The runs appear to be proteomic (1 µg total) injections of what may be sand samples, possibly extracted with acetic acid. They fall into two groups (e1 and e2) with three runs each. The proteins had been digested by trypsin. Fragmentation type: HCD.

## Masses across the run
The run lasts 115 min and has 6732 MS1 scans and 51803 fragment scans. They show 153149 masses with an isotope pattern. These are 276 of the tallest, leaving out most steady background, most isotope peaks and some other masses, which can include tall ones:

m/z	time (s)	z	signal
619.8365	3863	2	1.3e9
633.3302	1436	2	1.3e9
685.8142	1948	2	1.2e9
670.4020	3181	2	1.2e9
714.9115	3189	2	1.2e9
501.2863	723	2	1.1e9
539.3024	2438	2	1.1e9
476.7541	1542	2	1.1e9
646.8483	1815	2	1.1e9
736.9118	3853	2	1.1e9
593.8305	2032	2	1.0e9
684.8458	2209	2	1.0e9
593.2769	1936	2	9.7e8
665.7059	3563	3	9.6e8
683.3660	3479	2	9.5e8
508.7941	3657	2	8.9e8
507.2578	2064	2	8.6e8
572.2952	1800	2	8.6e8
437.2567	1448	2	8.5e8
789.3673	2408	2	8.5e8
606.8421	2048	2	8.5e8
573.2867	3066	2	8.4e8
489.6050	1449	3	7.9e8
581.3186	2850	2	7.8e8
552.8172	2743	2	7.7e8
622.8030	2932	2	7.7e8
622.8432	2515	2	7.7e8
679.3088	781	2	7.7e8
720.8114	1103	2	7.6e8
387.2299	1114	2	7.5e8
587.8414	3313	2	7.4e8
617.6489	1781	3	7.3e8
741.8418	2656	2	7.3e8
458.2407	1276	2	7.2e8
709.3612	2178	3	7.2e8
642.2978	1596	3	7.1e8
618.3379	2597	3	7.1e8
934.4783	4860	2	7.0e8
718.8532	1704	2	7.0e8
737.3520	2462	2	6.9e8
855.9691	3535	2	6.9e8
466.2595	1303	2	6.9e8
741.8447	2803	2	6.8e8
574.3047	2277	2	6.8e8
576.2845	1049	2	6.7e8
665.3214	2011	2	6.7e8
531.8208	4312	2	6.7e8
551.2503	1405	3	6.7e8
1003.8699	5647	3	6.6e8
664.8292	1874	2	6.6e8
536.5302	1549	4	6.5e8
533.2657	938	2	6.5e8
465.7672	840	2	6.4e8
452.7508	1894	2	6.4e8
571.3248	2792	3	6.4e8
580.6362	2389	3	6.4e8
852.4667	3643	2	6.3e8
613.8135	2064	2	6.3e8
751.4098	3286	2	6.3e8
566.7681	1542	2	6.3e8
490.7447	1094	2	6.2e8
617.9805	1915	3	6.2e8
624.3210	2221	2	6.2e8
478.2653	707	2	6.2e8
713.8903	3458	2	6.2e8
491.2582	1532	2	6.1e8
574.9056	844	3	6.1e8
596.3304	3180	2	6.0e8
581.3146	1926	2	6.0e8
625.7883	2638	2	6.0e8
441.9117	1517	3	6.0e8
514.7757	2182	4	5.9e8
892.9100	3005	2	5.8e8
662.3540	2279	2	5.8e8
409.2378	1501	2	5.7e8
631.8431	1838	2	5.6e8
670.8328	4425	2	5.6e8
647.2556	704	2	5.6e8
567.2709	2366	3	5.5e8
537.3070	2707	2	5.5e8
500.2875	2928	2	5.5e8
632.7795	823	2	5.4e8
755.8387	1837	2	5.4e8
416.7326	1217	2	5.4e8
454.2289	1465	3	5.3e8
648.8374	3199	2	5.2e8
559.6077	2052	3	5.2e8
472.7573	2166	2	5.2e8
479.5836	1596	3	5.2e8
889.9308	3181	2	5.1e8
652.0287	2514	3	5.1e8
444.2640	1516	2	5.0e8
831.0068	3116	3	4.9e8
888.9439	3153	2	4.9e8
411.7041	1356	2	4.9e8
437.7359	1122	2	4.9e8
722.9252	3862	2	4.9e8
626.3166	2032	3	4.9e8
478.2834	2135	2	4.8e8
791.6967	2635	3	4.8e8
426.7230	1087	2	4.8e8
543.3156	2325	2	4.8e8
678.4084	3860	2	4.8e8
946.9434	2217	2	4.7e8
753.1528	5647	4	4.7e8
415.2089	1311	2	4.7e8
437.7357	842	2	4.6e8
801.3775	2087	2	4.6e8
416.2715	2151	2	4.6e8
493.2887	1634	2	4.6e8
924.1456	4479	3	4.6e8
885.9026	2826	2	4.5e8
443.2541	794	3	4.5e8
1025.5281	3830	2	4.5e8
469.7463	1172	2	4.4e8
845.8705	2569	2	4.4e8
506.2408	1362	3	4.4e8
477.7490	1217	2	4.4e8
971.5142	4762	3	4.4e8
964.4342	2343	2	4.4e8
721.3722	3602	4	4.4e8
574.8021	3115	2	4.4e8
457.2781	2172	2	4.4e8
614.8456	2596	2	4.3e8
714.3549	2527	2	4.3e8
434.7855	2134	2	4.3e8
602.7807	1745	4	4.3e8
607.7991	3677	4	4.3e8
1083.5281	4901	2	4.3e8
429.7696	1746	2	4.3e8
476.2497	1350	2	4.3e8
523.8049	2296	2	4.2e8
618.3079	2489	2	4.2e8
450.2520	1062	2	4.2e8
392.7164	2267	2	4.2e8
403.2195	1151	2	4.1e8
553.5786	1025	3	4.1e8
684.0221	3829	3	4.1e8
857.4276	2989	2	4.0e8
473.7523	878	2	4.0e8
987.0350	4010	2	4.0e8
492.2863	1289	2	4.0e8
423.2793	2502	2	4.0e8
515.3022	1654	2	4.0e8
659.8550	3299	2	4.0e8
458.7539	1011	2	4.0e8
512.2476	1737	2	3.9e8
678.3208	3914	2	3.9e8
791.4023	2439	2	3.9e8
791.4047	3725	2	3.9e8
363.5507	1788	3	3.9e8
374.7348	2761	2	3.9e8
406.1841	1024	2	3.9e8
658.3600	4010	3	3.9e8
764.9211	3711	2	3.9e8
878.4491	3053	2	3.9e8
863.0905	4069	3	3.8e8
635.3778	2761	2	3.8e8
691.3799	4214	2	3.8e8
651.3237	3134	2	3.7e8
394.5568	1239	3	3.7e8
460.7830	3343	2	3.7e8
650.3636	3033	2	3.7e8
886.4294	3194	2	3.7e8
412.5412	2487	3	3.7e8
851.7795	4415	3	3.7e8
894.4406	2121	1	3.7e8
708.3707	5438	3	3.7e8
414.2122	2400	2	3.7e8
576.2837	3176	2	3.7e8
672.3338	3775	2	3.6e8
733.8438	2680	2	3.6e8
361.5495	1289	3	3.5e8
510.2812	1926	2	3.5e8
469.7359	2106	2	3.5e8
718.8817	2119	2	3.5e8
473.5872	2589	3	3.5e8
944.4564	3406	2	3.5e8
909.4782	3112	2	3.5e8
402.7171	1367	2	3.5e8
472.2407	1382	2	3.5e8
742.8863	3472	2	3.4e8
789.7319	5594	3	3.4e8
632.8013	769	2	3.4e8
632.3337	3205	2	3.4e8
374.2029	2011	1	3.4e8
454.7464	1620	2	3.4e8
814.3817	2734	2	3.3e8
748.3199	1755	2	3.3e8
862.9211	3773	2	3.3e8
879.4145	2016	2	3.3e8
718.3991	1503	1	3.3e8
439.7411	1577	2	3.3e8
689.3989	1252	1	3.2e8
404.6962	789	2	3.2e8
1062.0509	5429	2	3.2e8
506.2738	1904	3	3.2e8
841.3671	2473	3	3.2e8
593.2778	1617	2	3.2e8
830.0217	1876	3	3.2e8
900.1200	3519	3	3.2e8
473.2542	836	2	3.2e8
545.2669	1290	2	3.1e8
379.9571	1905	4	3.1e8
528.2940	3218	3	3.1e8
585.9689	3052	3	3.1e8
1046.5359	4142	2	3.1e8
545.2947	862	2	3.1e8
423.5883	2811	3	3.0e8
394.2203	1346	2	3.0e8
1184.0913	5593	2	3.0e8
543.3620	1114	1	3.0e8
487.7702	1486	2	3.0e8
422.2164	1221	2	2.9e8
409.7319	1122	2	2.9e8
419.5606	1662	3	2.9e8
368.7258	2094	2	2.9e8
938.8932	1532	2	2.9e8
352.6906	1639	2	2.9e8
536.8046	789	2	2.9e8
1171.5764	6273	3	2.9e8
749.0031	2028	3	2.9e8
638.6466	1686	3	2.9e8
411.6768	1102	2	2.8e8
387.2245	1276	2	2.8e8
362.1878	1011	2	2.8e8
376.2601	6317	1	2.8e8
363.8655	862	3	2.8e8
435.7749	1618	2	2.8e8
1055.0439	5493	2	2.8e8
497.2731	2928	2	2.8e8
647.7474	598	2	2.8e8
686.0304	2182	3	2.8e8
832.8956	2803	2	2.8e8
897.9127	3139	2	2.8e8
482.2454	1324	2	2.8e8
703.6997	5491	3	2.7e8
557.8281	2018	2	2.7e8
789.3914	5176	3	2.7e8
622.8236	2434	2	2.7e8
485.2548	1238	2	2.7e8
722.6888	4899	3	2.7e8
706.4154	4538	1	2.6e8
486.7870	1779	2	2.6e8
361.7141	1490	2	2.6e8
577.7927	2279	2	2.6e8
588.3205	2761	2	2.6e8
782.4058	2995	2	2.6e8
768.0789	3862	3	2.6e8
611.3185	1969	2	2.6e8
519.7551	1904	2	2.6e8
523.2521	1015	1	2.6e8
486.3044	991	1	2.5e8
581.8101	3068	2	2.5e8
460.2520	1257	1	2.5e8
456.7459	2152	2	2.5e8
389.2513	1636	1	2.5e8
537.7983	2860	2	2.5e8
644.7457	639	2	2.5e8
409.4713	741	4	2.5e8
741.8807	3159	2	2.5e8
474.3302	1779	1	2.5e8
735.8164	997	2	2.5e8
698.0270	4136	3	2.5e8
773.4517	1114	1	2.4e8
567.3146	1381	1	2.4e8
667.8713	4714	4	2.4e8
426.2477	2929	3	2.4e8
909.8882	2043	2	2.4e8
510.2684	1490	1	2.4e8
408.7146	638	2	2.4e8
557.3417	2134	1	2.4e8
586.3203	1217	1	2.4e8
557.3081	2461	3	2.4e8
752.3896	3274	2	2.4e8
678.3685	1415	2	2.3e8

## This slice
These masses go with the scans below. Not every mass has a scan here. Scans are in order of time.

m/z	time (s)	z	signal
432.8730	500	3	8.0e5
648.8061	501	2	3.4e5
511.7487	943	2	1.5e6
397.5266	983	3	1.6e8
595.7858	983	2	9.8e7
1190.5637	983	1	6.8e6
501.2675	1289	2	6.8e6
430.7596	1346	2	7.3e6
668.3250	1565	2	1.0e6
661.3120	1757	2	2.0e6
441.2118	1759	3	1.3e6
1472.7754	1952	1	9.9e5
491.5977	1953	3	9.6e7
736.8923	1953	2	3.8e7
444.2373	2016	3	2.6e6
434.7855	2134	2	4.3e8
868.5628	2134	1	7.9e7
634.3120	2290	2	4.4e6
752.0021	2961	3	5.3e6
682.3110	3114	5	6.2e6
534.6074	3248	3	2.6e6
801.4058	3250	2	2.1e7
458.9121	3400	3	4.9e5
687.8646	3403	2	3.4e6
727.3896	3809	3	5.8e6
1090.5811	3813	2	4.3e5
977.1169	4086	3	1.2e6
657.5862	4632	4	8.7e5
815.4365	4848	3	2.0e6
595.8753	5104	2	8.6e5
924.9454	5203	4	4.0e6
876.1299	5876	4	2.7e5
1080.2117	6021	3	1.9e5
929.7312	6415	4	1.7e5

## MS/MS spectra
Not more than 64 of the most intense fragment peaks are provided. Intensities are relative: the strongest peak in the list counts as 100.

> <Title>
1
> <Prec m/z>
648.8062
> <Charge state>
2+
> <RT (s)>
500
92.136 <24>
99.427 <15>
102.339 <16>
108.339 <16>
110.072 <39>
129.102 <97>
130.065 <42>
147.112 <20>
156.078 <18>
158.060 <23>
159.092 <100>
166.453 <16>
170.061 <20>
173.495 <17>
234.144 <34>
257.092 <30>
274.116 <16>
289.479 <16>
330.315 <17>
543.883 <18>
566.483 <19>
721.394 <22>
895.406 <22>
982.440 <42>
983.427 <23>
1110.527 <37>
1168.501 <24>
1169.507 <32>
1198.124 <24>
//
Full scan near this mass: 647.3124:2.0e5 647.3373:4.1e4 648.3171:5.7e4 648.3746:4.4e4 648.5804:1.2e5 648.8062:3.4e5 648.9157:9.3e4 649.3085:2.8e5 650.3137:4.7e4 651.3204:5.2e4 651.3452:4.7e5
Interpretation: KWSSTQTDESK
How sure: 99%
Fragment ions: {"159.092": "W immonium", "129.102": "y1-H2O", "982.440": "y9", "234.144": "y2", "1169.507": "y10 iso1", "1168.501": "y10", "895.406": "y8", "147.112": "y1"}

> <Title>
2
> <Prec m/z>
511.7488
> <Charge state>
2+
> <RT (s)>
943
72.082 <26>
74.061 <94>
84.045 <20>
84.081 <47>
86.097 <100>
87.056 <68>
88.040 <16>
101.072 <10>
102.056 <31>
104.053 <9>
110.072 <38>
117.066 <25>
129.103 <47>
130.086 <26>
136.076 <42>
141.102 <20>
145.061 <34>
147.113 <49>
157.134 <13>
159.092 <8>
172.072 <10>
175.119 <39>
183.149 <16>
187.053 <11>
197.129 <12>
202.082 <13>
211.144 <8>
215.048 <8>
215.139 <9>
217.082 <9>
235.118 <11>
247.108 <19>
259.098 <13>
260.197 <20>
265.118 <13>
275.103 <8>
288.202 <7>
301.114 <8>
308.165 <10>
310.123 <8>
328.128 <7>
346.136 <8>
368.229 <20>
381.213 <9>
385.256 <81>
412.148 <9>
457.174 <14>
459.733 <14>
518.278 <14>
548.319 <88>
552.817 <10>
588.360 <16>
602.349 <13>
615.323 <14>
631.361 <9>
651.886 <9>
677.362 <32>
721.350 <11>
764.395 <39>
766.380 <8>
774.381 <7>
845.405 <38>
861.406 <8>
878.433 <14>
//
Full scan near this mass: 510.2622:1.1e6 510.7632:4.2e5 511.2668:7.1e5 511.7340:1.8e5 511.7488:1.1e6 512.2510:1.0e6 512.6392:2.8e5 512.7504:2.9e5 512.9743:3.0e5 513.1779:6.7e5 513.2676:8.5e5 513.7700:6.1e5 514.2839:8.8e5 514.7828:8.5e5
Interpretation: SGNSEYPIR
How sure: 99%
Fragment ions: {"86.097": "L/I immonium", "548.319": "y4", "385.256": "y3", "87.056": "N immonium", "136.076": "Y immonium", "175.119": "y1", "764.395": "y6", "145.061": "b2", "677.362": "y5", "102.056": "E immonium", "117.066": "a2", "84.045": "E-H2O immonium", "368.229": "y3-NH3", "878.433": "y7", "346.136": "b4", "861.406": "y7-NH3", "328.128": "b4-H2O", "288.202": "y2"}

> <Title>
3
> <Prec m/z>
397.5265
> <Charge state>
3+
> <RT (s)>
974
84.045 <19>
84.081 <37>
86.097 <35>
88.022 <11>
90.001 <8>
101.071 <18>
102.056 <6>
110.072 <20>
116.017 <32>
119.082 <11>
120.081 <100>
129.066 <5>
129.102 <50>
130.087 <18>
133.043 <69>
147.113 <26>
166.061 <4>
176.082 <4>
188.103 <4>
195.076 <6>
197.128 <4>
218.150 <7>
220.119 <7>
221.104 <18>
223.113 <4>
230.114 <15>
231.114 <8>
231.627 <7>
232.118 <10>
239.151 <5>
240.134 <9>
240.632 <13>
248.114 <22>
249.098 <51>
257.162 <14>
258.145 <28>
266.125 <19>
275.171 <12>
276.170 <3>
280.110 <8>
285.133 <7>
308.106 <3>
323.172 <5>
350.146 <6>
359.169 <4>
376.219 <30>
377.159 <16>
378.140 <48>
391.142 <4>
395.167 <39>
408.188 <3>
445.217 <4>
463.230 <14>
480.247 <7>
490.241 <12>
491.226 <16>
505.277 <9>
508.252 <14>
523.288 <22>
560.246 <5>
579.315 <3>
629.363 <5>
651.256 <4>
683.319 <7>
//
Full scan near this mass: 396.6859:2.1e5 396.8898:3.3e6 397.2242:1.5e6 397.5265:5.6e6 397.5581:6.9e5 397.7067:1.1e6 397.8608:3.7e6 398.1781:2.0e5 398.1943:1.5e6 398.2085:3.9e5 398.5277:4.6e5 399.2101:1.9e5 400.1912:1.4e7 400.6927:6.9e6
Interpretation: QHEIC(cam)FTQK
How sure: 99%
Fragment ions: {"120.081": "F immonium", "133.043": "C(cam) immonium", "249.098": "b2-NH3", "129.102": "y1-H2O", "378.140": "b3-NH3", "395.167": "b3", "84.081": "K-NH3 immonium", "86.097": "L/I immonium", "376.219": "y3", "258.145": "y2-NH3", "147.113": "y1", "248.114": "b2-H2O", "523.288": "y4", "110.072": "H immonium", "266.125": "b2", "84.045": "E-H2O immonium", "101.071": "a1", "130.087": "y1-NH3", "491.226": "b4-NH3", "377.159": "b3-H2O", "230.114": "internal TQ", "463.230": "y7(2+)", "508.252": "b4", "257.162": "y2-H2O", "490.241": "b4-H2O", "275.171": "y2", "505.277": "y4-H2O", "280.110": "internal C(cam)F-CO", "683.319": "y5", "102.056": "E immonium", "651.256": "b5-NH3", "308.106": "internal C(cam)F"}

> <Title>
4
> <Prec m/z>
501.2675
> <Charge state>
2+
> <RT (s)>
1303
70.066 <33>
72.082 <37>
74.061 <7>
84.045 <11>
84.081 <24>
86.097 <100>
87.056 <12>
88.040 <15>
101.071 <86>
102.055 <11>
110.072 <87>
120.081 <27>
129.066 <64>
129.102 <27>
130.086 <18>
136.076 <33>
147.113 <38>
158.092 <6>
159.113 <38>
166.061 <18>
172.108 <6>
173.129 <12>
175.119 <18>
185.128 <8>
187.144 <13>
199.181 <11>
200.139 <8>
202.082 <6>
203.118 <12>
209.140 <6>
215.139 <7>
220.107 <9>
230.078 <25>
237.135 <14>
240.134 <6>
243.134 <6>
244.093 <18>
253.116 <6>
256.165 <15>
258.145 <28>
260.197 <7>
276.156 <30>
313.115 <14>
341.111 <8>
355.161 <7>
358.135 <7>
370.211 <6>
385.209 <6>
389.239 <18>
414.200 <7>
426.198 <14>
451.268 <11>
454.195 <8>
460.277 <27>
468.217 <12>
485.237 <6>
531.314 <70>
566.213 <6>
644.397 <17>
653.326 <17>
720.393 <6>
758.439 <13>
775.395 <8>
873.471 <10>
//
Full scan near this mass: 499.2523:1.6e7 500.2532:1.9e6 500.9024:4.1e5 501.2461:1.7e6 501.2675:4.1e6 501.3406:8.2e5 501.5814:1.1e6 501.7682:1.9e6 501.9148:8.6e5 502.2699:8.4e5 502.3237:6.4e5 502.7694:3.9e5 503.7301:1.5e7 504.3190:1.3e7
Interpretation: GADNIAAIEK
How sure: 99%
Fragment ions: {"86.097": "L/I immonium", "101.071": "a2", "531.314": "y5", "129.066": "b2", "147.113": "y1", "276.156": "y2", "258.145": "y2-H2O", "129.102": "y1-H2O", "460.277": "y4", "230.078": "internal DN", "84.081": "K-NH3 immonium", "130.086": "y1-NH3", "244.093": "b3", "389.239": "y3", "644.397": "y6", "256.165": "internal IAA", "88.040": "D immonium", "758.439": "y7", "87.056": "N immonium", "102.055": "E immonium", "84.045": "E-H2O immonium", "873.471": "y8", "185.128": "internal IA", "454.195": "b5-NH3", "341.111": "b4-NH3", "215.139": "internal IE-CO", "414.200": "internal ADNI", "358.135": "b4", "243.134": "internal IE", "370.211": "internal NIAA", "385.209": "internal AAIE", "202.082": "internal DN-CO"}

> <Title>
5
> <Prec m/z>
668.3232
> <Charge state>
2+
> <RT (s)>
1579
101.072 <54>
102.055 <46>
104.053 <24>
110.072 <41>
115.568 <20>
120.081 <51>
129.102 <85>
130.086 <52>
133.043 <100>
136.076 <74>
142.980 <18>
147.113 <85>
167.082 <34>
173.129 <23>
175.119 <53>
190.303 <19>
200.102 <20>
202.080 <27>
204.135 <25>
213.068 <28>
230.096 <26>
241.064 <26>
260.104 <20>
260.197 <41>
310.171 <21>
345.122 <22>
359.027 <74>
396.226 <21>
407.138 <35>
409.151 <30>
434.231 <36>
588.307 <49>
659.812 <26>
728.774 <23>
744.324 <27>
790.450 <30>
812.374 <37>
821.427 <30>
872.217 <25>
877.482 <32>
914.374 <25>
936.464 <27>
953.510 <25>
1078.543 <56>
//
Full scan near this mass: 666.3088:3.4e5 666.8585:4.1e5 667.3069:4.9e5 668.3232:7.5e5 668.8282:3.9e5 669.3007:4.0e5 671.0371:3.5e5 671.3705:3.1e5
Interpretation: C(cam)PSNSMVQATLK
How sure: 99%
Fragment ions: {"133.043": "a1", "129.102": "y1-H2O", "147.113": "y1", "101.072": "Q immonium", "130.086": "y1-NH3", "588.307": "y11(2+)", "260.197": "y2", "877.482": "y8", "790.450": "y7", "230.096": "a2", "659.812": "prec-NH3(2+)", "104.053": "M immonium", "345.122": "b3"}

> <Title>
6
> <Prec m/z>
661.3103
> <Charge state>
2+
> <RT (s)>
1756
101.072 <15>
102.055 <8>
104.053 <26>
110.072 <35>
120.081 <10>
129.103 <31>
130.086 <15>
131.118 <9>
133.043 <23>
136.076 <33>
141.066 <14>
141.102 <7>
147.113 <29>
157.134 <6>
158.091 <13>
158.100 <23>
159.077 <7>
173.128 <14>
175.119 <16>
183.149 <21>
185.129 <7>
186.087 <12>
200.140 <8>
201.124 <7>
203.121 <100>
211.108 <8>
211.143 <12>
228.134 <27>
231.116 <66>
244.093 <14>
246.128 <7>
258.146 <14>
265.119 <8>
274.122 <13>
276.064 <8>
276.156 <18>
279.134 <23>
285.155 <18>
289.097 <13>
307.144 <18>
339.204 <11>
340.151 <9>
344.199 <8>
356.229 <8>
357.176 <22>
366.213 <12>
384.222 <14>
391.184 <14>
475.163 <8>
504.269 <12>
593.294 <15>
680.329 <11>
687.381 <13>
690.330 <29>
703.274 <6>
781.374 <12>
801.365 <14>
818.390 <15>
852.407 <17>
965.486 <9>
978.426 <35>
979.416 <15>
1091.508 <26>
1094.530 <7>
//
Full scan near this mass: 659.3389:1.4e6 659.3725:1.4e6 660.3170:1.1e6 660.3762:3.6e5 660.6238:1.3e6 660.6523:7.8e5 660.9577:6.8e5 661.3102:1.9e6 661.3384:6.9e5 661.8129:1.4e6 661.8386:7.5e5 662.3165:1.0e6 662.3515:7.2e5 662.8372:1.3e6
Interpretation: MVIC(cam)QGEIDEK
How sure: 99%
Fragment ions: {"203.121": "a2", "231.116": "b2", "978.426": "y8", "129.103": "y1-H2O", "147.113": "y1", "690.330": "y6", "1091.508": "y9", "104.053": "M immonium", "133.043": "C(cam) immonium", "276.156": "y2", "818.390": "y7", "130.086": "y1-NH3", "101.072": "Q immonium", "258.146": "y2-H2O", "801.365": "y7-NH3", "391.184": "y3", "504.269": "y4", "102.055": "E immonium", "475.163": "internal C(cam)QGE", "344.199": "b3"}

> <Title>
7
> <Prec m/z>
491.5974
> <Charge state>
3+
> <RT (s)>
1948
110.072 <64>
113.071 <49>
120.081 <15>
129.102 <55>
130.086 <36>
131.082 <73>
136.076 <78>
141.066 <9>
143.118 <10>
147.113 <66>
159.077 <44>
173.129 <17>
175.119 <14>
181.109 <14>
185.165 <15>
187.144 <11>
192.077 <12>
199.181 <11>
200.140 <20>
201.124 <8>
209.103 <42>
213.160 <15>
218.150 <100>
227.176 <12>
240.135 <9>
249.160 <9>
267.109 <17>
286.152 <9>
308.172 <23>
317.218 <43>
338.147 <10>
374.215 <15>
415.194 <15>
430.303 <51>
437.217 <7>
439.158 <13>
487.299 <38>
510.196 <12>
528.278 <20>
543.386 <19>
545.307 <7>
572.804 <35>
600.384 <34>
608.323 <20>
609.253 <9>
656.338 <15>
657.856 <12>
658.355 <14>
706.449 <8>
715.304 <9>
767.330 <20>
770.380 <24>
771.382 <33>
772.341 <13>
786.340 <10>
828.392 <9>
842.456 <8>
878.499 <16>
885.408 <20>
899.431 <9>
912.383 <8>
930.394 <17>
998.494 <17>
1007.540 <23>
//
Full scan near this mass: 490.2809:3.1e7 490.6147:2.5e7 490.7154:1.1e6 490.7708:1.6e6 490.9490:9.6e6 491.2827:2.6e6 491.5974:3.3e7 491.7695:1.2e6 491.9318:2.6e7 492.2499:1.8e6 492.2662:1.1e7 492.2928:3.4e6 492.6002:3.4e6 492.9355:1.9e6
Interpretation: GTVAHEGDYLLVAK
How sure: 99%
Fragment ions: {"218.150": "y2", "136.076": "Y immonium", "131.082": "a2", "147.113": "y1", "110.072": "H immonium", "129.102": "y1-H2O", "430.303": "y4", "159.077": "b2", "317.218": "y3", "209.103": "internal AH", "130.086": "y1-NH3", "572.804": "y10(2+)", "308.172": "internal VAH", "1007.540": "y9", "767.330": "b8", "608.323": "y11(2+)", "200.140": "y2-H2O", "543.386": "y5", "267.109": "internal HE", "930.394": "b9", "878.499": "y8", "185.165": "internal LV-CO", "213.160": "internal LV", "181.109": "internal AH-CO", "658.355": "y12(2+) iso1", "439.158": "internal HEGD", "657.856": "y12(2+)", "227.176": "internal LL", "199.181": "internal LL-CO", "338.147": "internal AHE", "141.066": "b2-H2O", "240.135": "b3-H2O", "706.449": "y6", "201.124": "y2-NH3", "912.383": "b9-H2O", "437.217": "internal VAHE"}
Probable second peptide in the scan: REELQNVIIAQR, charge 3, m/z 490.28; its peaks: y1 175.119, b2 286.152, y3 374.215, b3 415.194, y4 487.299, b4 528.278, y5 600.384, b5 656.338, b6 770.380

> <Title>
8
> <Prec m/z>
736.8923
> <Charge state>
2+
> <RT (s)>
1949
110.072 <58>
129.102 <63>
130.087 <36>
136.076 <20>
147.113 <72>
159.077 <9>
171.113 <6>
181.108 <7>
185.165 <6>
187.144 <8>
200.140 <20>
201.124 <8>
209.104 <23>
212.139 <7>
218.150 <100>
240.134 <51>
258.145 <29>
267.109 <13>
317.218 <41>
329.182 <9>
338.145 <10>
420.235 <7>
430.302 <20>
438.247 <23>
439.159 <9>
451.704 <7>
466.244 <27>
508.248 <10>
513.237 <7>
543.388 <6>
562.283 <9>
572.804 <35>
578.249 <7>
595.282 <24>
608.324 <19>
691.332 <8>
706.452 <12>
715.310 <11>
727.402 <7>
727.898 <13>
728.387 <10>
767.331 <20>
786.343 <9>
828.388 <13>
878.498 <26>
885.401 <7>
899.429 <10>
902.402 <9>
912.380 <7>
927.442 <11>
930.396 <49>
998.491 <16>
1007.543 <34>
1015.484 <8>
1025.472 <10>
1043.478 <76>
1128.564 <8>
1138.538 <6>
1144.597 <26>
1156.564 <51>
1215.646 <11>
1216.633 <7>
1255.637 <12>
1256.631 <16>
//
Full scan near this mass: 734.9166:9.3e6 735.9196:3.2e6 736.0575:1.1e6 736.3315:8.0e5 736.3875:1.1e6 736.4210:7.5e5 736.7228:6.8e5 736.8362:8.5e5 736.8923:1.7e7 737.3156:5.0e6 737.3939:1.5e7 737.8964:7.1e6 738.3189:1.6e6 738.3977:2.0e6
The same neutral mass as scan 7, in a different charge state and at about the same time. The peaks in common include that scan's y3, y4, y5, y6, y8, y9, y10(2+) and y11(2+).
Interpretation: GTVAHEGDYLLVAK
How sure: 99%
Fragment ions: {"218.150": "y2", "1043.478": "b10", "147.113": "y1", "129.102": "y1-H2O", "110.072": "H immonium", "240.134": "b3-H2O", "1156.564": "b11", "930.396": "b9", "317.218": "y3", "130.087": "y1-NH3", "572.804": "y10(2+)", "1007.543": "y9", "258.145": "b3", "466.244": "b5", "1144.597": "y10", "878.498": "y8", "595.282": "b6", "209.104": "internal AH", "438.247": "a5", "767.331": "b8", "430.302": "y4", "136.076": "Y immonium", "200.140": "y2-H2O", "608.324": "y11(2+)", "1256.631": "b12 iso1", "267.109": "internal HE", "1255.637": "b12", "706.452": "y6", "1215.646": "y11", "1025.472": "b10-H2O", "338.145": "internal AHE", "439.159": "internal HEGD", "902.402": "a9", "329.182": "b4", "159.077": "b2", "1015.484": "a10", "201.124": "y2-NH3", "1128.564": "a11", "912.380": "b9-H2O", "181.108": "internal AH-CO", "513.237": "b10-H2O(2+)", "543.388": "y5", "171.113": "internal VA"}

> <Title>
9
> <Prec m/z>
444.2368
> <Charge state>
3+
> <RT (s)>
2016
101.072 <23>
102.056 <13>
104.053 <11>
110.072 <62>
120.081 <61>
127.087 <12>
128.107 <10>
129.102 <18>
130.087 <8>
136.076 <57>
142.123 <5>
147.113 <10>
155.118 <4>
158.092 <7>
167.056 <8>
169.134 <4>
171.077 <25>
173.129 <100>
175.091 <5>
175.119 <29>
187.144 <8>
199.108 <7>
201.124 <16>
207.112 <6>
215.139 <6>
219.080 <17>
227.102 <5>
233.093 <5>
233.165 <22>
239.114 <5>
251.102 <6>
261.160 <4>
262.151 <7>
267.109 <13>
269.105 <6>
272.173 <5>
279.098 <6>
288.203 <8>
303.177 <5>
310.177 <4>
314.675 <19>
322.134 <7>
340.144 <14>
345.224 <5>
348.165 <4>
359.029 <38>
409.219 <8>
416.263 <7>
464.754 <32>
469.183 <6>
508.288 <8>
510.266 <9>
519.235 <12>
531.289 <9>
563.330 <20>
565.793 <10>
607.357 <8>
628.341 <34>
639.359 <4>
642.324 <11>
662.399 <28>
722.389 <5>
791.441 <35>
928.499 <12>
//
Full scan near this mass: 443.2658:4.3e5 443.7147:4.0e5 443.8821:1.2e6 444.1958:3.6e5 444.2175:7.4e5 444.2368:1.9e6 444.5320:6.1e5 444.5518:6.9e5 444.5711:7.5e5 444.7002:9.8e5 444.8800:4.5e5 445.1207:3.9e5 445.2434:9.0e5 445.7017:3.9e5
Interpretation: TVAMHEVFLQR
How sure: 99%
Fragment ions: {"173.129": "a2", "110.072": "H immonium", "120.081": "F immonium", "791.441": "y6", "464.754": "y7(2+)", "175.119": "y1", "662.399": "y5", "101.072": "Q immonium", "233.165": "internal FL-CO", "563.330": "y4", "201.124": "b2", "340.144": "internal AMH", "102.056": "E immonium", "267.109": "internal HE", "928.499": "y7", "104.053": "M immonium", "565.793": "y9(2+)", "158.092": "y1-NH3", "416.263": "y3", "269.105": "internal MH", "239.114": "internal HE-CO", "303.177": "y2", "261.160": "internal FL"}

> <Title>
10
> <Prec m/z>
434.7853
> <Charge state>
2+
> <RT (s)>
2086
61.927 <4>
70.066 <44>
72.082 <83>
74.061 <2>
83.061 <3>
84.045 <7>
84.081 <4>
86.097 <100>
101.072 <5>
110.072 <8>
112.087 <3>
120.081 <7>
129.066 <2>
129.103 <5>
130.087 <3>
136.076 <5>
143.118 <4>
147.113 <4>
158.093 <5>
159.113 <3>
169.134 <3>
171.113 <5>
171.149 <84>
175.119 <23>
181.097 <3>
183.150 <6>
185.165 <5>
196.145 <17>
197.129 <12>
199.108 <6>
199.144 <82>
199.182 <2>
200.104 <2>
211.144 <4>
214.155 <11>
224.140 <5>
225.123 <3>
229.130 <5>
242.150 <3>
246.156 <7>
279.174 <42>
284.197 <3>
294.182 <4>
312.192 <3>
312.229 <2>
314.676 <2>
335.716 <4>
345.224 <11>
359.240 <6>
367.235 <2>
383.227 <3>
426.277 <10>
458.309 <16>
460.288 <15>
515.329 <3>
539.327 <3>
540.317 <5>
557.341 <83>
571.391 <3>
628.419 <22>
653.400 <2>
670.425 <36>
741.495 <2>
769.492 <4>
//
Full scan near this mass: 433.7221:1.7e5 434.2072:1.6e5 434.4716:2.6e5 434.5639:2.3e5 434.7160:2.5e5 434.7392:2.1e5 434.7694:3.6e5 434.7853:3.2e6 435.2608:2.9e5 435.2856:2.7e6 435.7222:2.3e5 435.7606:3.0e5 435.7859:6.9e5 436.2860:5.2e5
Interpretation: VVLPTIAR
How sure: 99%
Fragment ions: {"86.097": "L/I immonium", "171.149": "a2", "557.341": "y5", "72.082": "V immonium", "199.144": "b2", "70.066": "P immonium", "279.174": "y5(2+)", "670.425": "y6", "175.119": "y1", "460.288": "y4", "246.156": "y2", "359.240": "y3", "183.150": "internal LP-CO", "199.108": "internal PT", "171.113": "internal PT-CO", "229.130": "y2-NH3", "540.317": "y5-NH3", "158.093": "y1-NH3", "211.144": "internal LP", "769.492": "y7", "335.716": "y6(2+)", "294.182": "internal LPT-H2O", "312.192": "internal LPT", "539.327": "y5-H2O", "181.097": "internal PT-H2O", "112.087": "R-NH3 immonium", "383.227": "internal PTIA", "74.061": "T immonium", "312.229": "b3", "653.400": "y6-NH3"}

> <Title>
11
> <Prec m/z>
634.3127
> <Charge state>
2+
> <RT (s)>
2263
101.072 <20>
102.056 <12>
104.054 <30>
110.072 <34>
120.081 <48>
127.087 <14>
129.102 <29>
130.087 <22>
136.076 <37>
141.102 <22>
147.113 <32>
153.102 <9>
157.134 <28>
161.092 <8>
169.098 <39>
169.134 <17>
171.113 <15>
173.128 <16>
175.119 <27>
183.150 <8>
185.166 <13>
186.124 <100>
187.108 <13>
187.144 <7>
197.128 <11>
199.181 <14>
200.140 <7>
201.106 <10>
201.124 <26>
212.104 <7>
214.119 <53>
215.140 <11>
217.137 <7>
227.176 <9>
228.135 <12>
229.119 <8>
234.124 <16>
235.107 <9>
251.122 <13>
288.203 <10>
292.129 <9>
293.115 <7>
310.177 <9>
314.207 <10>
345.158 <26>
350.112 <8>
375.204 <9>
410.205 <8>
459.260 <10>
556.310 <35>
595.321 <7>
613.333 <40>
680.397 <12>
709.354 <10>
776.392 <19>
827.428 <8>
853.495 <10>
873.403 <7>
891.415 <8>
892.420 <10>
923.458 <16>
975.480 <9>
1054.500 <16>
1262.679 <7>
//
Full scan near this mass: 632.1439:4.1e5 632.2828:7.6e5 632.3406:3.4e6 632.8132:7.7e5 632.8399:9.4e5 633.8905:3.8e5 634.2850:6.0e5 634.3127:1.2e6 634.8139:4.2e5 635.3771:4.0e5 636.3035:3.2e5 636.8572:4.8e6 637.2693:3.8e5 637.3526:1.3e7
Interpretation: NVMFYGPPGTGK
How sure: 99%
Fragment ions: {"186.124": "a2", "214.119": "b2", "120.081": "F immonium", "613.333": "y7", "136.076": "Y immonium", "556.310": "y6", "147.113": "y1", "104.054": "M immonium", "129.102": "y1-H2O", "345.158": "b3", "130.087": "y1-NH3", "776.392": "y8", "923.458": "y9", "1054.500": "y10", "187.108": "y2-NH3", "459.260": "y5", "410.205": "internal PPGTG", "595.321": "y7-H2O"}

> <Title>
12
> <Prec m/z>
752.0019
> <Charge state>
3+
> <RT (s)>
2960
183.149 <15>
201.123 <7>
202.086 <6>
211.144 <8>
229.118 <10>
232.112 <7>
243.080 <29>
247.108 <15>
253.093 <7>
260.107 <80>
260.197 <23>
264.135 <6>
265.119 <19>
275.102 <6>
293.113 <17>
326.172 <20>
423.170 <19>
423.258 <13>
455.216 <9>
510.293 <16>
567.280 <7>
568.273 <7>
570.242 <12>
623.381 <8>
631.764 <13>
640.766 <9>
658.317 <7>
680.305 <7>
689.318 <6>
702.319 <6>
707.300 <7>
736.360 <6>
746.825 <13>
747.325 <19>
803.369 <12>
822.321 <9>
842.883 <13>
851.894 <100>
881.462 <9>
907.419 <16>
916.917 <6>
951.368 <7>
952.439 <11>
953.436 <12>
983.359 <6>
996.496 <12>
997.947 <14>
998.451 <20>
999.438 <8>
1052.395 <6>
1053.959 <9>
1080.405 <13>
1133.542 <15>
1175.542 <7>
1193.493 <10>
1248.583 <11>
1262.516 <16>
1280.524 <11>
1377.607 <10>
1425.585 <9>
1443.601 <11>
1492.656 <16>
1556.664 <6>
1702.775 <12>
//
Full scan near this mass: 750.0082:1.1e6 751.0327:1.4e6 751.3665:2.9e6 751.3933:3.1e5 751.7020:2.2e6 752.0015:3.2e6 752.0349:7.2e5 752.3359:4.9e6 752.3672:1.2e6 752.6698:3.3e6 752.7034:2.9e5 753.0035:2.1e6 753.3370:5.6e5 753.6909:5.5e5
Interpretation: MQYEPLDEDHDEELSYIK
How sure: 99%
Fragment ions: {"851.894": "y14(2+)", "260.107": "b2", "243.080": "b2-NH3", "260.197": "y2", "326.172": "internal PLD", "998.451": "y16(2+) iso1", "265.119": "internal YE-CO", "423.170": "b3", "747.325": "y12(2+) iso1", "293.113": "internal YE", "510.293": "y4", "907.419": "y15-H2O(2+)", "1492.656": "y12", "183.149": "internal PL-CO", "1133.542": "y9", "997.947": "y16(2+)", "746.825": "y12(2+)", "842.883": "y14-H2O(2+)", "423.258": "y3", "996.496": "y8", "570.242": "internal PLDED", "1702.775": "y14", "803.369": "y13(2+)", "1248.583": "y10", "1377.607": "y11", "229.118": "internal LD", "881.462": "y7", "455.216": "internal EPLD", "623.381": "y5", "211.144": "internal PL", "201.123": "internal LS", "232.112": "a2", "567.280": "y9(2+)", "253.093": "internal DH", "680.305": "y11-H2O(2+)", "707.300": "internal PLDEDH", "275.102": "internal YE-H2O", "689.318": "y11(2+)"}

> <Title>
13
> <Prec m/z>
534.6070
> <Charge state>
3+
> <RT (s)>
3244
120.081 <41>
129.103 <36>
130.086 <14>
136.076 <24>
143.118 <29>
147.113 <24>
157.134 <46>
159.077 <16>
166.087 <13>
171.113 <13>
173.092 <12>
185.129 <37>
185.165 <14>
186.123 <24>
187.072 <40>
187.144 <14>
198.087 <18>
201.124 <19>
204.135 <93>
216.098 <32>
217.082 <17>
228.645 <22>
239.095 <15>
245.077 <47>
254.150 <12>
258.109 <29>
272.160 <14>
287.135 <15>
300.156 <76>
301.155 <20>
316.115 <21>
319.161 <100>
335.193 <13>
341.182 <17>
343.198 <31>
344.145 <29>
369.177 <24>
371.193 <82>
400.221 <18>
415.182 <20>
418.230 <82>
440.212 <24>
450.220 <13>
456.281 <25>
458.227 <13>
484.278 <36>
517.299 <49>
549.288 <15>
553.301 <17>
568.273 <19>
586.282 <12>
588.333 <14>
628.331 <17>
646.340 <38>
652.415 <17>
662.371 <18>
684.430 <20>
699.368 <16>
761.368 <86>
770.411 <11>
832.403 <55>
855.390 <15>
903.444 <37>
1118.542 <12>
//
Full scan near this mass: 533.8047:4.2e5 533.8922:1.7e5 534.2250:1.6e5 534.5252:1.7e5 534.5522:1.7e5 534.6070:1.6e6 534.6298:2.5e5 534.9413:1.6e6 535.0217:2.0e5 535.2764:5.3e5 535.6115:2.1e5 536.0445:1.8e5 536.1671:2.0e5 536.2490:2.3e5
Interpretation: LADAISQAADEVVDGK
How sure: 99%
Fragment ions: {"319.161": "y3", "204.135": "y2", "761.368": "y7", "418.230": "y4", "371.193": "b4", "300.156": "b3", "832.403": "y8", "517.299": "y5", "245.077": "internal DE", "157.134": "a2", "187.072": "internal AD", "646.340": "y6", "185.129": "b2", "903.444": "y9", "484.278": "b5", "129.103": "y1-H2O", "216.098": "internal SQ", "343.198": "a4", "258.109": "internal ADA", "344.145": "internal DEV", "456.281": "a5", "147.113": "y1", "186.123": "y2-H2O", "316.115": "internal ADE", "415.182": "internal ADEV", "201.124": "internal IS", "400.221": "y4-H2O", "198.087": "internal SQ-H2O", "628.331": "y6-H2O", "553.301": "b6-H2O", "217.082": "internal DE-CO", "699.368": "b7", "159.077": "internal AD-CO", "287.135": "internal SQA", "130.086": "y1-NH3", "272.160": "a3", "1118.542": "y11", "770.411": "b8"}

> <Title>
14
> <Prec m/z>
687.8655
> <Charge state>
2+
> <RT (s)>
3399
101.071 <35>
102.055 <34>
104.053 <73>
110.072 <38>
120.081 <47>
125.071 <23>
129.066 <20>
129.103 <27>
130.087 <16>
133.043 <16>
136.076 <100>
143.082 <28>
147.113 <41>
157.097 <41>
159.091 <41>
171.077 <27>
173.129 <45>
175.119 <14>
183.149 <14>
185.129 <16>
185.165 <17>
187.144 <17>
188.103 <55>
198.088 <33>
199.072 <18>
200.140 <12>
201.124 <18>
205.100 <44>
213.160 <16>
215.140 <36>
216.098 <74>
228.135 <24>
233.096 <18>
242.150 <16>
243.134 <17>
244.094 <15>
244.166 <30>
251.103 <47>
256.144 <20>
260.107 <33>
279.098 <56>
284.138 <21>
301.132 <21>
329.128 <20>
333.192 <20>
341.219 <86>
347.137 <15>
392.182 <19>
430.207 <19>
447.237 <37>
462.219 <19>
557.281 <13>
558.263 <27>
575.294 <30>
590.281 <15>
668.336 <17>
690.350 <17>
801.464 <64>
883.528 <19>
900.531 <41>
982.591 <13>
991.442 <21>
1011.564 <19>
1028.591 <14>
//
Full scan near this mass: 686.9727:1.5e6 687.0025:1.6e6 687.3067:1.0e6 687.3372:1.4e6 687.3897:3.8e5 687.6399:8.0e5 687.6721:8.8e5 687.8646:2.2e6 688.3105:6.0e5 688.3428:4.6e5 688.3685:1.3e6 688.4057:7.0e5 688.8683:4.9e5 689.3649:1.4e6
Interpretation: NTMQVLIQNWK
How sure: 99%
Fragment ions: {"341.219": "internal QVL", "216.098": "b2", "104.053": "M immonium", "801.464": "y6", "188.103": "a2", "159.091": "W immonium", "147.113": "y1", "900.531": "y7", "447.237": "y3", "101.071": "Q immonium", "198.088": "b2-H2O", "575.294": "y4", "129.103": "y1-H2O", "558.263": "y4-NH3", "329.128": "b3-H2O", "333.192": "y2", "1011.564": "y8-NH3", "430.207": "y3-NH3", "199.072": "b2-NH3", "130.087": "y1-NH3", "347.137": "b3", "1028.591": "y8", "557.281": "y4-H2O"}

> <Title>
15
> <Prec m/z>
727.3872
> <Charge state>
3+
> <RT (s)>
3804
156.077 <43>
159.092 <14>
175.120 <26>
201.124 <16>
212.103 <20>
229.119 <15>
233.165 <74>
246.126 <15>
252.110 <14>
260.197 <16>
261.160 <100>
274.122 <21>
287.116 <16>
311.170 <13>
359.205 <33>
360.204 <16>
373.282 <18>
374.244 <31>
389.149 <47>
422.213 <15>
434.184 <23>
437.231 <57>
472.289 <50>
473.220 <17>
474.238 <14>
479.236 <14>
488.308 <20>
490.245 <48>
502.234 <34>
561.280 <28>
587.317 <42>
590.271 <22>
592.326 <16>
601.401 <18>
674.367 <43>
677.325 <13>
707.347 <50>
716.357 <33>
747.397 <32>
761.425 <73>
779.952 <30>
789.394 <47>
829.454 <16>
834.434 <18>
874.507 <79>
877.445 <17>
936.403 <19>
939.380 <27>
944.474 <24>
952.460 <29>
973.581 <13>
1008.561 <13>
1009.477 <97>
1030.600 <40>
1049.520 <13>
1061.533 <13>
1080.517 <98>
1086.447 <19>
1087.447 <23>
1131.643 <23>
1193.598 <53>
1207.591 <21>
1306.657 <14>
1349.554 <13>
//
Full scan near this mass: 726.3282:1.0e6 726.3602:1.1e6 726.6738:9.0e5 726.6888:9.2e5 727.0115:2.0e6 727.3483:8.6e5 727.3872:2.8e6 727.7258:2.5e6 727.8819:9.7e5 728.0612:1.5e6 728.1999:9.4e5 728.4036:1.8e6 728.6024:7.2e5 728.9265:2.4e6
Interpretation: IWHPNVSSQTGVIC(cam)LDILK
How sure: 90%
Fragment ions: {"874.507": "y7", "761.425": "y6", "437.231": "b3", "389.149": "internal C(cam)LD", "1030.600": "y9", "502.234": "internal IC(cam)LD", "747.397": "b6", "1131.643": "y10", "1207.591": "b11", "488.308": "y4", "601.401": "y5", "834.434": "b7", "373.282": "y3", "260.197": "y2", "1306.657": "b12", "159.092": "W immonium", "1049.520": "b9", "311.170": "internal PNV", "973.581": "y8"}
Probable second peptide in the scan: GAEHGIDSDGFFDLEDLPSR, charge 3, m/z 726.33; its peaks: y1 175.120, y3 359.205, y4 472.289, y5 587.317, y6 716.357, b10 939.380, y8 944.474, b11 1086.447

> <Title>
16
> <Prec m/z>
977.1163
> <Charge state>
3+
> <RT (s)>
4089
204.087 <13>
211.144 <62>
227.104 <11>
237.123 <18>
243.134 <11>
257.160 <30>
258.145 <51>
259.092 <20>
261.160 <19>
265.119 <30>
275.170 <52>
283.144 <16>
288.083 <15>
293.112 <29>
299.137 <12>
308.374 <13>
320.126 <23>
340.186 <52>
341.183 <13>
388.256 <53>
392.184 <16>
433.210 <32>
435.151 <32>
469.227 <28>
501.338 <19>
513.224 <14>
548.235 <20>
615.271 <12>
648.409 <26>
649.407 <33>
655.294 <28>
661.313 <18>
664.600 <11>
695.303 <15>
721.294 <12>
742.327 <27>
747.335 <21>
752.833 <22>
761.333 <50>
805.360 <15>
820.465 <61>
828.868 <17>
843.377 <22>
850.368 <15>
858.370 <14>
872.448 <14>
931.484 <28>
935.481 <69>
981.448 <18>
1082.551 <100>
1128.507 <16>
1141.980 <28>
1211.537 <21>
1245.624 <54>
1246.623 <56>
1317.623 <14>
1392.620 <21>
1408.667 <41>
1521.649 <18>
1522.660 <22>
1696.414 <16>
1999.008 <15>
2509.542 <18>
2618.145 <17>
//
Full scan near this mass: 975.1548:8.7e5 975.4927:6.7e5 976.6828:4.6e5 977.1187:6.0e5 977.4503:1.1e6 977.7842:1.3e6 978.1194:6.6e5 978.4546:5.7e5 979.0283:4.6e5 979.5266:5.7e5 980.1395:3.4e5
Interpretation: PLEEGESKEETYEYYFDGDFLIQK
How sure: 99%
Fragment ions: {"1082.551": "y9", "935.481": "y8", "211.144": "b2", "820.465": "y7", "1246.623": "y10 iso1", "1245.624": "y10", "388.256": "y3", "275.170": "y2", "340.186": "b3", "258.145": "y2-NH3", "761.333": "b13(2+)", "1408.667": "y11", "433.210": "internal GDFL", "435.151": "internal FDGD", "257.160": "y2-H2O", "265.119": "internal TY", "293.112": "internal YE", "469.227": "b4", "655.294": "b6", "742.327": "b7", "648.409": "y5", "320.126": "internal FDG", "1522.660": "b13 iso1", "752.833": "b13-NH3(2+)", "1211.537": "b11-H2O", "1392.620": "b12", "259.092": "internal EE", "501.338": "y4", "261.160": "internal FL", "1521.649": "b13", "237.123": "internal TY-CO", "981.448": "b9-H2O", "1128.507": "b10", "288.083": "internal DGD", "615.271": "b11(2+)", "243.134": "internal LE"}

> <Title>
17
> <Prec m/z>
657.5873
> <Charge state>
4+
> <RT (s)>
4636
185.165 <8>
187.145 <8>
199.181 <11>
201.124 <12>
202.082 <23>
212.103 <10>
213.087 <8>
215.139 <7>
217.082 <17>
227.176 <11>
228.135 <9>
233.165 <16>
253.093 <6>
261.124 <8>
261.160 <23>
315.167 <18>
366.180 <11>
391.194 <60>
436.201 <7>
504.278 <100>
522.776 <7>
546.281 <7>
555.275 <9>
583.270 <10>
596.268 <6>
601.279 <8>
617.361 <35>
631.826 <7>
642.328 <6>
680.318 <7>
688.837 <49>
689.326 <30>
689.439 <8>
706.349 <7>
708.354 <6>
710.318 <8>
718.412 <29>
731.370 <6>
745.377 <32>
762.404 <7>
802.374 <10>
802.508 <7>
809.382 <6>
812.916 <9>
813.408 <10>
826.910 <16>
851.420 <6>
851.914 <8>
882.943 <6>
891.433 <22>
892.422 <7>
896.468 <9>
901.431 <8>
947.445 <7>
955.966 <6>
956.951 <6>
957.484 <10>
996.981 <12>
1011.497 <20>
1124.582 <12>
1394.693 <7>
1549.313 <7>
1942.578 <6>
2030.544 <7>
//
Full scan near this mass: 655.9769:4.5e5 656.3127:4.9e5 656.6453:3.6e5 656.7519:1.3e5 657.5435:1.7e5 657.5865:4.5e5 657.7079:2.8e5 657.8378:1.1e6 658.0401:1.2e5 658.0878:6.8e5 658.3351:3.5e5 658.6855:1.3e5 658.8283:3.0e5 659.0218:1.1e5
Interpretation: SNLMHSLLDIHDLYEQTLLSER
How sure: 99%
Fragment ions: {"504.278": "y4", "391.194": "y3", "688.837": "b12(2+)", "617.361": "y5", "745.377": "b13(2+)", "718.412": "y6", "202.082": "b2", "891.433": "b15(2+)", "1011.497": "b9", "315.167": "b3", "217.082": "internal SE", "826.910": "b14(2+)", "1124.582": "b10", "996.981": "b17-H2O(2+)", "201.124": "internal SL", "227.176": "internal LL", "366.180": "internal DIH", "199.181": "internal LL-CO", "583.270": "b5", "896.468": "b8", "555.275": "a5", "228.135": "internal NL", "187.145": "internal TL-CO", "680.318": "b12-NH3(2+)", "215.139": "internal TL", "253.093": "internal HD"}

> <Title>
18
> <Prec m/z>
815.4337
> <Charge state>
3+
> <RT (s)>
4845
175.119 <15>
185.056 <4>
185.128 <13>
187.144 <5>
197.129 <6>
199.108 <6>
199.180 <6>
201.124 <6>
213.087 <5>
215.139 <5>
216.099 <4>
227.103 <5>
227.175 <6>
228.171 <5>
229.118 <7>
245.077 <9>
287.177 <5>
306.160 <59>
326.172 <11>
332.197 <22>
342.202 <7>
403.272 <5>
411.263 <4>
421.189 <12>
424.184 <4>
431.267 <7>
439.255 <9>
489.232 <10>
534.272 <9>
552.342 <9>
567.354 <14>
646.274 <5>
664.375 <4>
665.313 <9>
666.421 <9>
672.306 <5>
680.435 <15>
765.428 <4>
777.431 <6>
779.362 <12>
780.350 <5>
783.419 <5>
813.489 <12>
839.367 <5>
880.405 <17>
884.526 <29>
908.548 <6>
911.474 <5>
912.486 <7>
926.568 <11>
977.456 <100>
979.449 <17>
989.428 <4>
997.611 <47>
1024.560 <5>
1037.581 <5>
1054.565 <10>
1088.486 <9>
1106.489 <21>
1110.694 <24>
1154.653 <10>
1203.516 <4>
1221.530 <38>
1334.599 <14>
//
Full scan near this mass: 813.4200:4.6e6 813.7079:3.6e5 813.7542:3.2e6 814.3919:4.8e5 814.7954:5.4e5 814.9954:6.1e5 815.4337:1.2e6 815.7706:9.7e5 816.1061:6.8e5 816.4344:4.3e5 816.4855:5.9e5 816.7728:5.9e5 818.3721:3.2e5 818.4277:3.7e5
Interpretation: ALFVKPDLLLLDEPTNMLDMR
How sure: 90%
Fragment ions: {"977.456": "y8", "306.160": "y2", "997.611": "b9", "1221.530": "y10", "884.526": "b8", "1110.694": "b10", "332.197": "b3", "1106.489": "y9", "880.405": "y7", "175.119": "y1", "1334.599": "y11", "185.128": "b2", "421.189": "y3", "779.362": "y6", "326.172": "internal PDL", "489.232": "y8(2+)", "1088.486": "y9-H2O", "245.077": "internal DE", "534.272": "y4", "552.342": "internal PDLLL", "439.255": "internal PDLL", "665.313": "y5", "229.118": "internal DL", "342.202": "internal DLL", "431.267": "b4", "199.108": "internal PT", "227.175": "internal LL", "201.124": "internal DL-CO", "199.180": "internal LL-CO", "228.171": "internal VK", "227.103": "internal EP", "403.272": "a4", "672.306": "internal PTNMLD", "213.087": "internal PD", "216.099": "internal TN", "1203.516": "y10-H2O"}

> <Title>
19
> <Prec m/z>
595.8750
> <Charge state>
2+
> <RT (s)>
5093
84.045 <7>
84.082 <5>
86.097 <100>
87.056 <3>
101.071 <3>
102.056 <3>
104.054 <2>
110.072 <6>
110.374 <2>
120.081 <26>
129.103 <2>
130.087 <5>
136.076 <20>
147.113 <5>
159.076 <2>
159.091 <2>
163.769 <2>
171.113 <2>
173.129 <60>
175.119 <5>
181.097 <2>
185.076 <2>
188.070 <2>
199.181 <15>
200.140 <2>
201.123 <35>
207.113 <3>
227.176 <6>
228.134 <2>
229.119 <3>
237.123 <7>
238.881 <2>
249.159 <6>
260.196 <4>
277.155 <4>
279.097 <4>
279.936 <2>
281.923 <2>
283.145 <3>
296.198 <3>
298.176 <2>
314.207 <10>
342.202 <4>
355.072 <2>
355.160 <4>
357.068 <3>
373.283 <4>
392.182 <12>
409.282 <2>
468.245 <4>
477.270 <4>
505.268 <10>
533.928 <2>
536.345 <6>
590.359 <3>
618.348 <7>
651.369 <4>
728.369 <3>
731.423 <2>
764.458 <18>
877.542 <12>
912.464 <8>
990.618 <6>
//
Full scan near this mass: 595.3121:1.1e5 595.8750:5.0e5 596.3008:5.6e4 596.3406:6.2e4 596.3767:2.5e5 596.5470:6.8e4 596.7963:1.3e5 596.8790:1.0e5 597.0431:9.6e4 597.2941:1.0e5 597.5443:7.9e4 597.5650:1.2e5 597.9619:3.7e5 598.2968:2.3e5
Interpretation: SLILLDYLLK
How sure: 99%
Fragment ions: {"86.097": "L/I immonium", "173.129": "a2", "201.123": "b2", "136.076": "Y immonium", "764.458": "y6", "199.181": "internal LI-CO", "392.182": "internal LDY", "877.542": "y7", "314.207": "b3", "505.268": "internal LLDY", "227.176": "internal LI", "249.159": "internal YL-CO", "536.345": "y4", "990.618": "y8", "147.113": "y1", "130.087": "y1-NH3", "84.082": "K-NH3 immonium", "277.155": "internal YL", "342.202": "internal LLD", "279.097": "internal DY", "651.369": "y5", "260.196": "y2", "373.283": "y3", "296.198": "b3-H2O", "229.119": "internal LD", "129.103": "y1-H2O", "409.282": "b4-H2O"}

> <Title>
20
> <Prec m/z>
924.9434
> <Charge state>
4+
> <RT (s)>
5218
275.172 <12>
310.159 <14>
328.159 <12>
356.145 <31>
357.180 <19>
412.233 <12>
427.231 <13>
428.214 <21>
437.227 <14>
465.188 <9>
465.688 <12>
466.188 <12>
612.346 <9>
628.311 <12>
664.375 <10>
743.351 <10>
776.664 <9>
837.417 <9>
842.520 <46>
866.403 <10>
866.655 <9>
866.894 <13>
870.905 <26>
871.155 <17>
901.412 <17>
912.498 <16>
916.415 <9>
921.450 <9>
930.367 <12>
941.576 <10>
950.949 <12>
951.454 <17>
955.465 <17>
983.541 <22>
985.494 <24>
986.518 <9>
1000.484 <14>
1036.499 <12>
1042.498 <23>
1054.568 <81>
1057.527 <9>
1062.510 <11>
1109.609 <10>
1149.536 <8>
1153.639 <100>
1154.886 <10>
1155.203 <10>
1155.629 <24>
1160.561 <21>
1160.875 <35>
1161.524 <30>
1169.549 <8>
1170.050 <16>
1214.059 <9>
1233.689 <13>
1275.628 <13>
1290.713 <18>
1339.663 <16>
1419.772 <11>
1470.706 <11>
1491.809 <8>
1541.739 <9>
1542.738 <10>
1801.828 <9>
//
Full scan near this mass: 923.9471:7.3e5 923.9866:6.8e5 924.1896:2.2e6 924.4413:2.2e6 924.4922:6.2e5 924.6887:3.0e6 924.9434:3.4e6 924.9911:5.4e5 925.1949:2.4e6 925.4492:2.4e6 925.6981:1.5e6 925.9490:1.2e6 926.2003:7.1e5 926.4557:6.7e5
Interpretation: NVNVKPGDMVSEGQELVVMEAMK(bio)MQNSLHAGK
How sure: 40%
Other candidates: none of these - 60%
Fragment ions: {"985.494": "y9", "951.454": "y15(2+) iso1", "955.465": "b9", "901.412": "y14(2+)", "1339.663": "y10", "1000.484": "y16(2+)", "427.231": "b4", "328.159": "b3", "275.172": "y3", "950.949": "y15(2+)", "412.233": "y4", "1470.706": "y11", "1542.738": "y12 iso1", "612.346": "y6", "1541.739": "y12", "1801.828": "y14", "837.417": "y8-NH3"}

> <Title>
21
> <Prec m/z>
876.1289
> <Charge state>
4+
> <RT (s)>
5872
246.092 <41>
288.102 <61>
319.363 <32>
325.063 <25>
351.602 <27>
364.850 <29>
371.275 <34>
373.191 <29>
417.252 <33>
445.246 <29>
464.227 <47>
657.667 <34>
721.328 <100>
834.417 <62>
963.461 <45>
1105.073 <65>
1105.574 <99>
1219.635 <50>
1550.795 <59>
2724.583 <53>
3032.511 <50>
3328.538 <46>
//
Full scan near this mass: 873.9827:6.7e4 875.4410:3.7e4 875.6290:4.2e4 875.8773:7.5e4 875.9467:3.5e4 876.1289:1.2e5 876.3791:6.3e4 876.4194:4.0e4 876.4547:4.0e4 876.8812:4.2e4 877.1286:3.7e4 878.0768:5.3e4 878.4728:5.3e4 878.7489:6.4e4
Interpretation: MNIDQIEDLQDQMEDMLDMNNEIQEAMSR at M+2
How sure: 55%
Other candidates: none of these - 45%
Fragment ions: {"721.328": "y6", "834.417": "y7", "464.227": "y4", "963.461": "y8", "246.092": "b2"}

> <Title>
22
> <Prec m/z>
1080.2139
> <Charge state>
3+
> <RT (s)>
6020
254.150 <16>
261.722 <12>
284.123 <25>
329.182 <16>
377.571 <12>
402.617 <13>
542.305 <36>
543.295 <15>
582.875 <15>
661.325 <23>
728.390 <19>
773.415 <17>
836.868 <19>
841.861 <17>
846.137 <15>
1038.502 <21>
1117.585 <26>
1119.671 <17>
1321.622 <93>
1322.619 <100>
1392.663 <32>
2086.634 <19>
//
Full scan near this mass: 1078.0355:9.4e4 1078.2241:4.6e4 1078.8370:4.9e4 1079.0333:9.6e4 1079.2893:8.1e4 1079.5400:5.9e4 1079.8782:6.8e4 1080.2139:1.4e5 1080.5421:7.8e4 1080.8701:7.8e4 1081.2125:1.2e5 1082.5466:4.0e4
Interpretation: AISLGASAVMMGGLLAATTEAPGEYFWGPGGVR at M+1
How sure: 60%
Other candidates: none of these - 40%
Fragment ions: {"1322.619": "y12 iso1", "1321.622": "y12", "542.305": "y6", "1392.663": "y13", "284.123": "internal PGE", "661.325": "y12(2+)", "1038.502": "y9", "728.390": "y7", "329.182": "internal SLGA", "254.150": "b3-H2O"}

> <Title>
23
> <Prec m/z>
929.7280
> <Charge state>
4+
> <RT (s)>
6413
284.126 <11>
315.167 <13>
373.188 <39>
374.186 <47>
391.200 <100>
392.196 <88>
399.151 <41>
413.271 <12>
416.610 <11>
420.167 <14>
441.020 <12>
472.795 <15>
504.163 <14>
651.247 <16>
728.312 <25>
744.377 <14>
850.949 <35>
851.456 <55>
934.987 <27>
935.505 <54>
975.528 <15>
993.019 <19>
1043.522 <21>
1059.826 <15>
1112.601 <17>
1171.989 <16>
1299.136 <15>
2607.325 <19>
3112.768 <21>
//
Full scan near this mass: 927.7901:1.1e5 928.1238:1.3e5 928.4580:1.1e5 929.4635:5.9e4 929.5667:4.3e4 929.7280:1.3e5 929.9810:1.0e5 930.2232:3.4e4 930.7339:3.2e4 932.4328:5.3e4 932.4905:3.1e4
Interpretation: no confident match

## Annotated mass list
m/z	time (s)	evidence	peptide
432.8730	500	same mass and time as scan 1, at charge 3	KWSSTQTDESK
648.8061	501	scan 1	KWSSTQTDESK
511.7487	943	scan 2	SGNSEYPIR
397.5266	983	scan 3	QHEIC(cam)FTQK
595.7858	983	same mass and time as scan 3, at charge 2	QHEIC(cam)FTQK
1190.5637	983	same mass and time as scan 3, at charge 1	QHEIC(cam)FTQK
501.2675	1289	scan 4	GADNIAAIEK
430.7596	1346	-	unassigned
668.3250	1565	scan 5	C(cam)PSNSMVQATLK
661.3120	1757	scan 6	MVIC(cam)QGEIDEK
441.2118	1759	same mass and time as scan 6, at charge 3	MVIC(cam)QGEIDEK
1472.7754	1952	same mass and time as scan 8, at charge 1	GTVAHEGDYLLVAK
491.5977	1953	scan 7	GTVAHEGDYLLVAK
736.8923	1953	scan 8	GTVAHEGDYLLVAK
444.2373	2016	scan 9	TVAMHEVFLQR
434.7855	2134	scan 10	VVLPTIAR
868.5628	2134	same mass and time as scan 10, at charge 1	VVLPTIAR
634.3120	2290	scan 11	NVMFYGPPGTGK
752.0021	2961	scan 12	MQYEPLDEDHDEELSYIK
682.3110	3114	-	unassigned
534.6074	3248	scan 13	LADAISQAADEVVDGK
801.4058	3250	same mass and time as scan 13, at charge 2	LADAISQAADEVVDGK
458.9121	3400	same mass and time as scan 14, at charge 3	NTMQVLIQNWK
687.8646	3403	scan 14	NTMQVLIQNWK
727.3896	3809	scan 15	IWHPNVSSQTGVIC(cam)LDILK
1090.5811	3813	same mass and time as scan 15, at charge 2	IWHPNVSSQTGVIC(cam)LDILK
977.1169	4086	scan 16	PLEEGESKEETYEYYFDGDFLIQK
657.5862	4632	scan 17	SNLMHSLLDIHDLYEQTLLSER
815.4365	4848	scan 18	ALFVKPDLLLLDEPTNMLDMR
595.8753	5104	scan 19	SLILLDYLLK
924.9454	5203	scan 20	NVNVKPGDMVSEGQELVVMEAMK(bio)MQNSLHAGK (only a guess)
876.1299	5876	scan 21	MNIDQIEDLQDQMEDMLDMNNEIQEAMSR at M+2 (uncertain)
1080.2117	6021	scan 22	AISLGASAVMMGGLLAATTEAPGEYFWGPGGVR at M+1 (uncertain)
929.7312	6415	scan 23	unassigned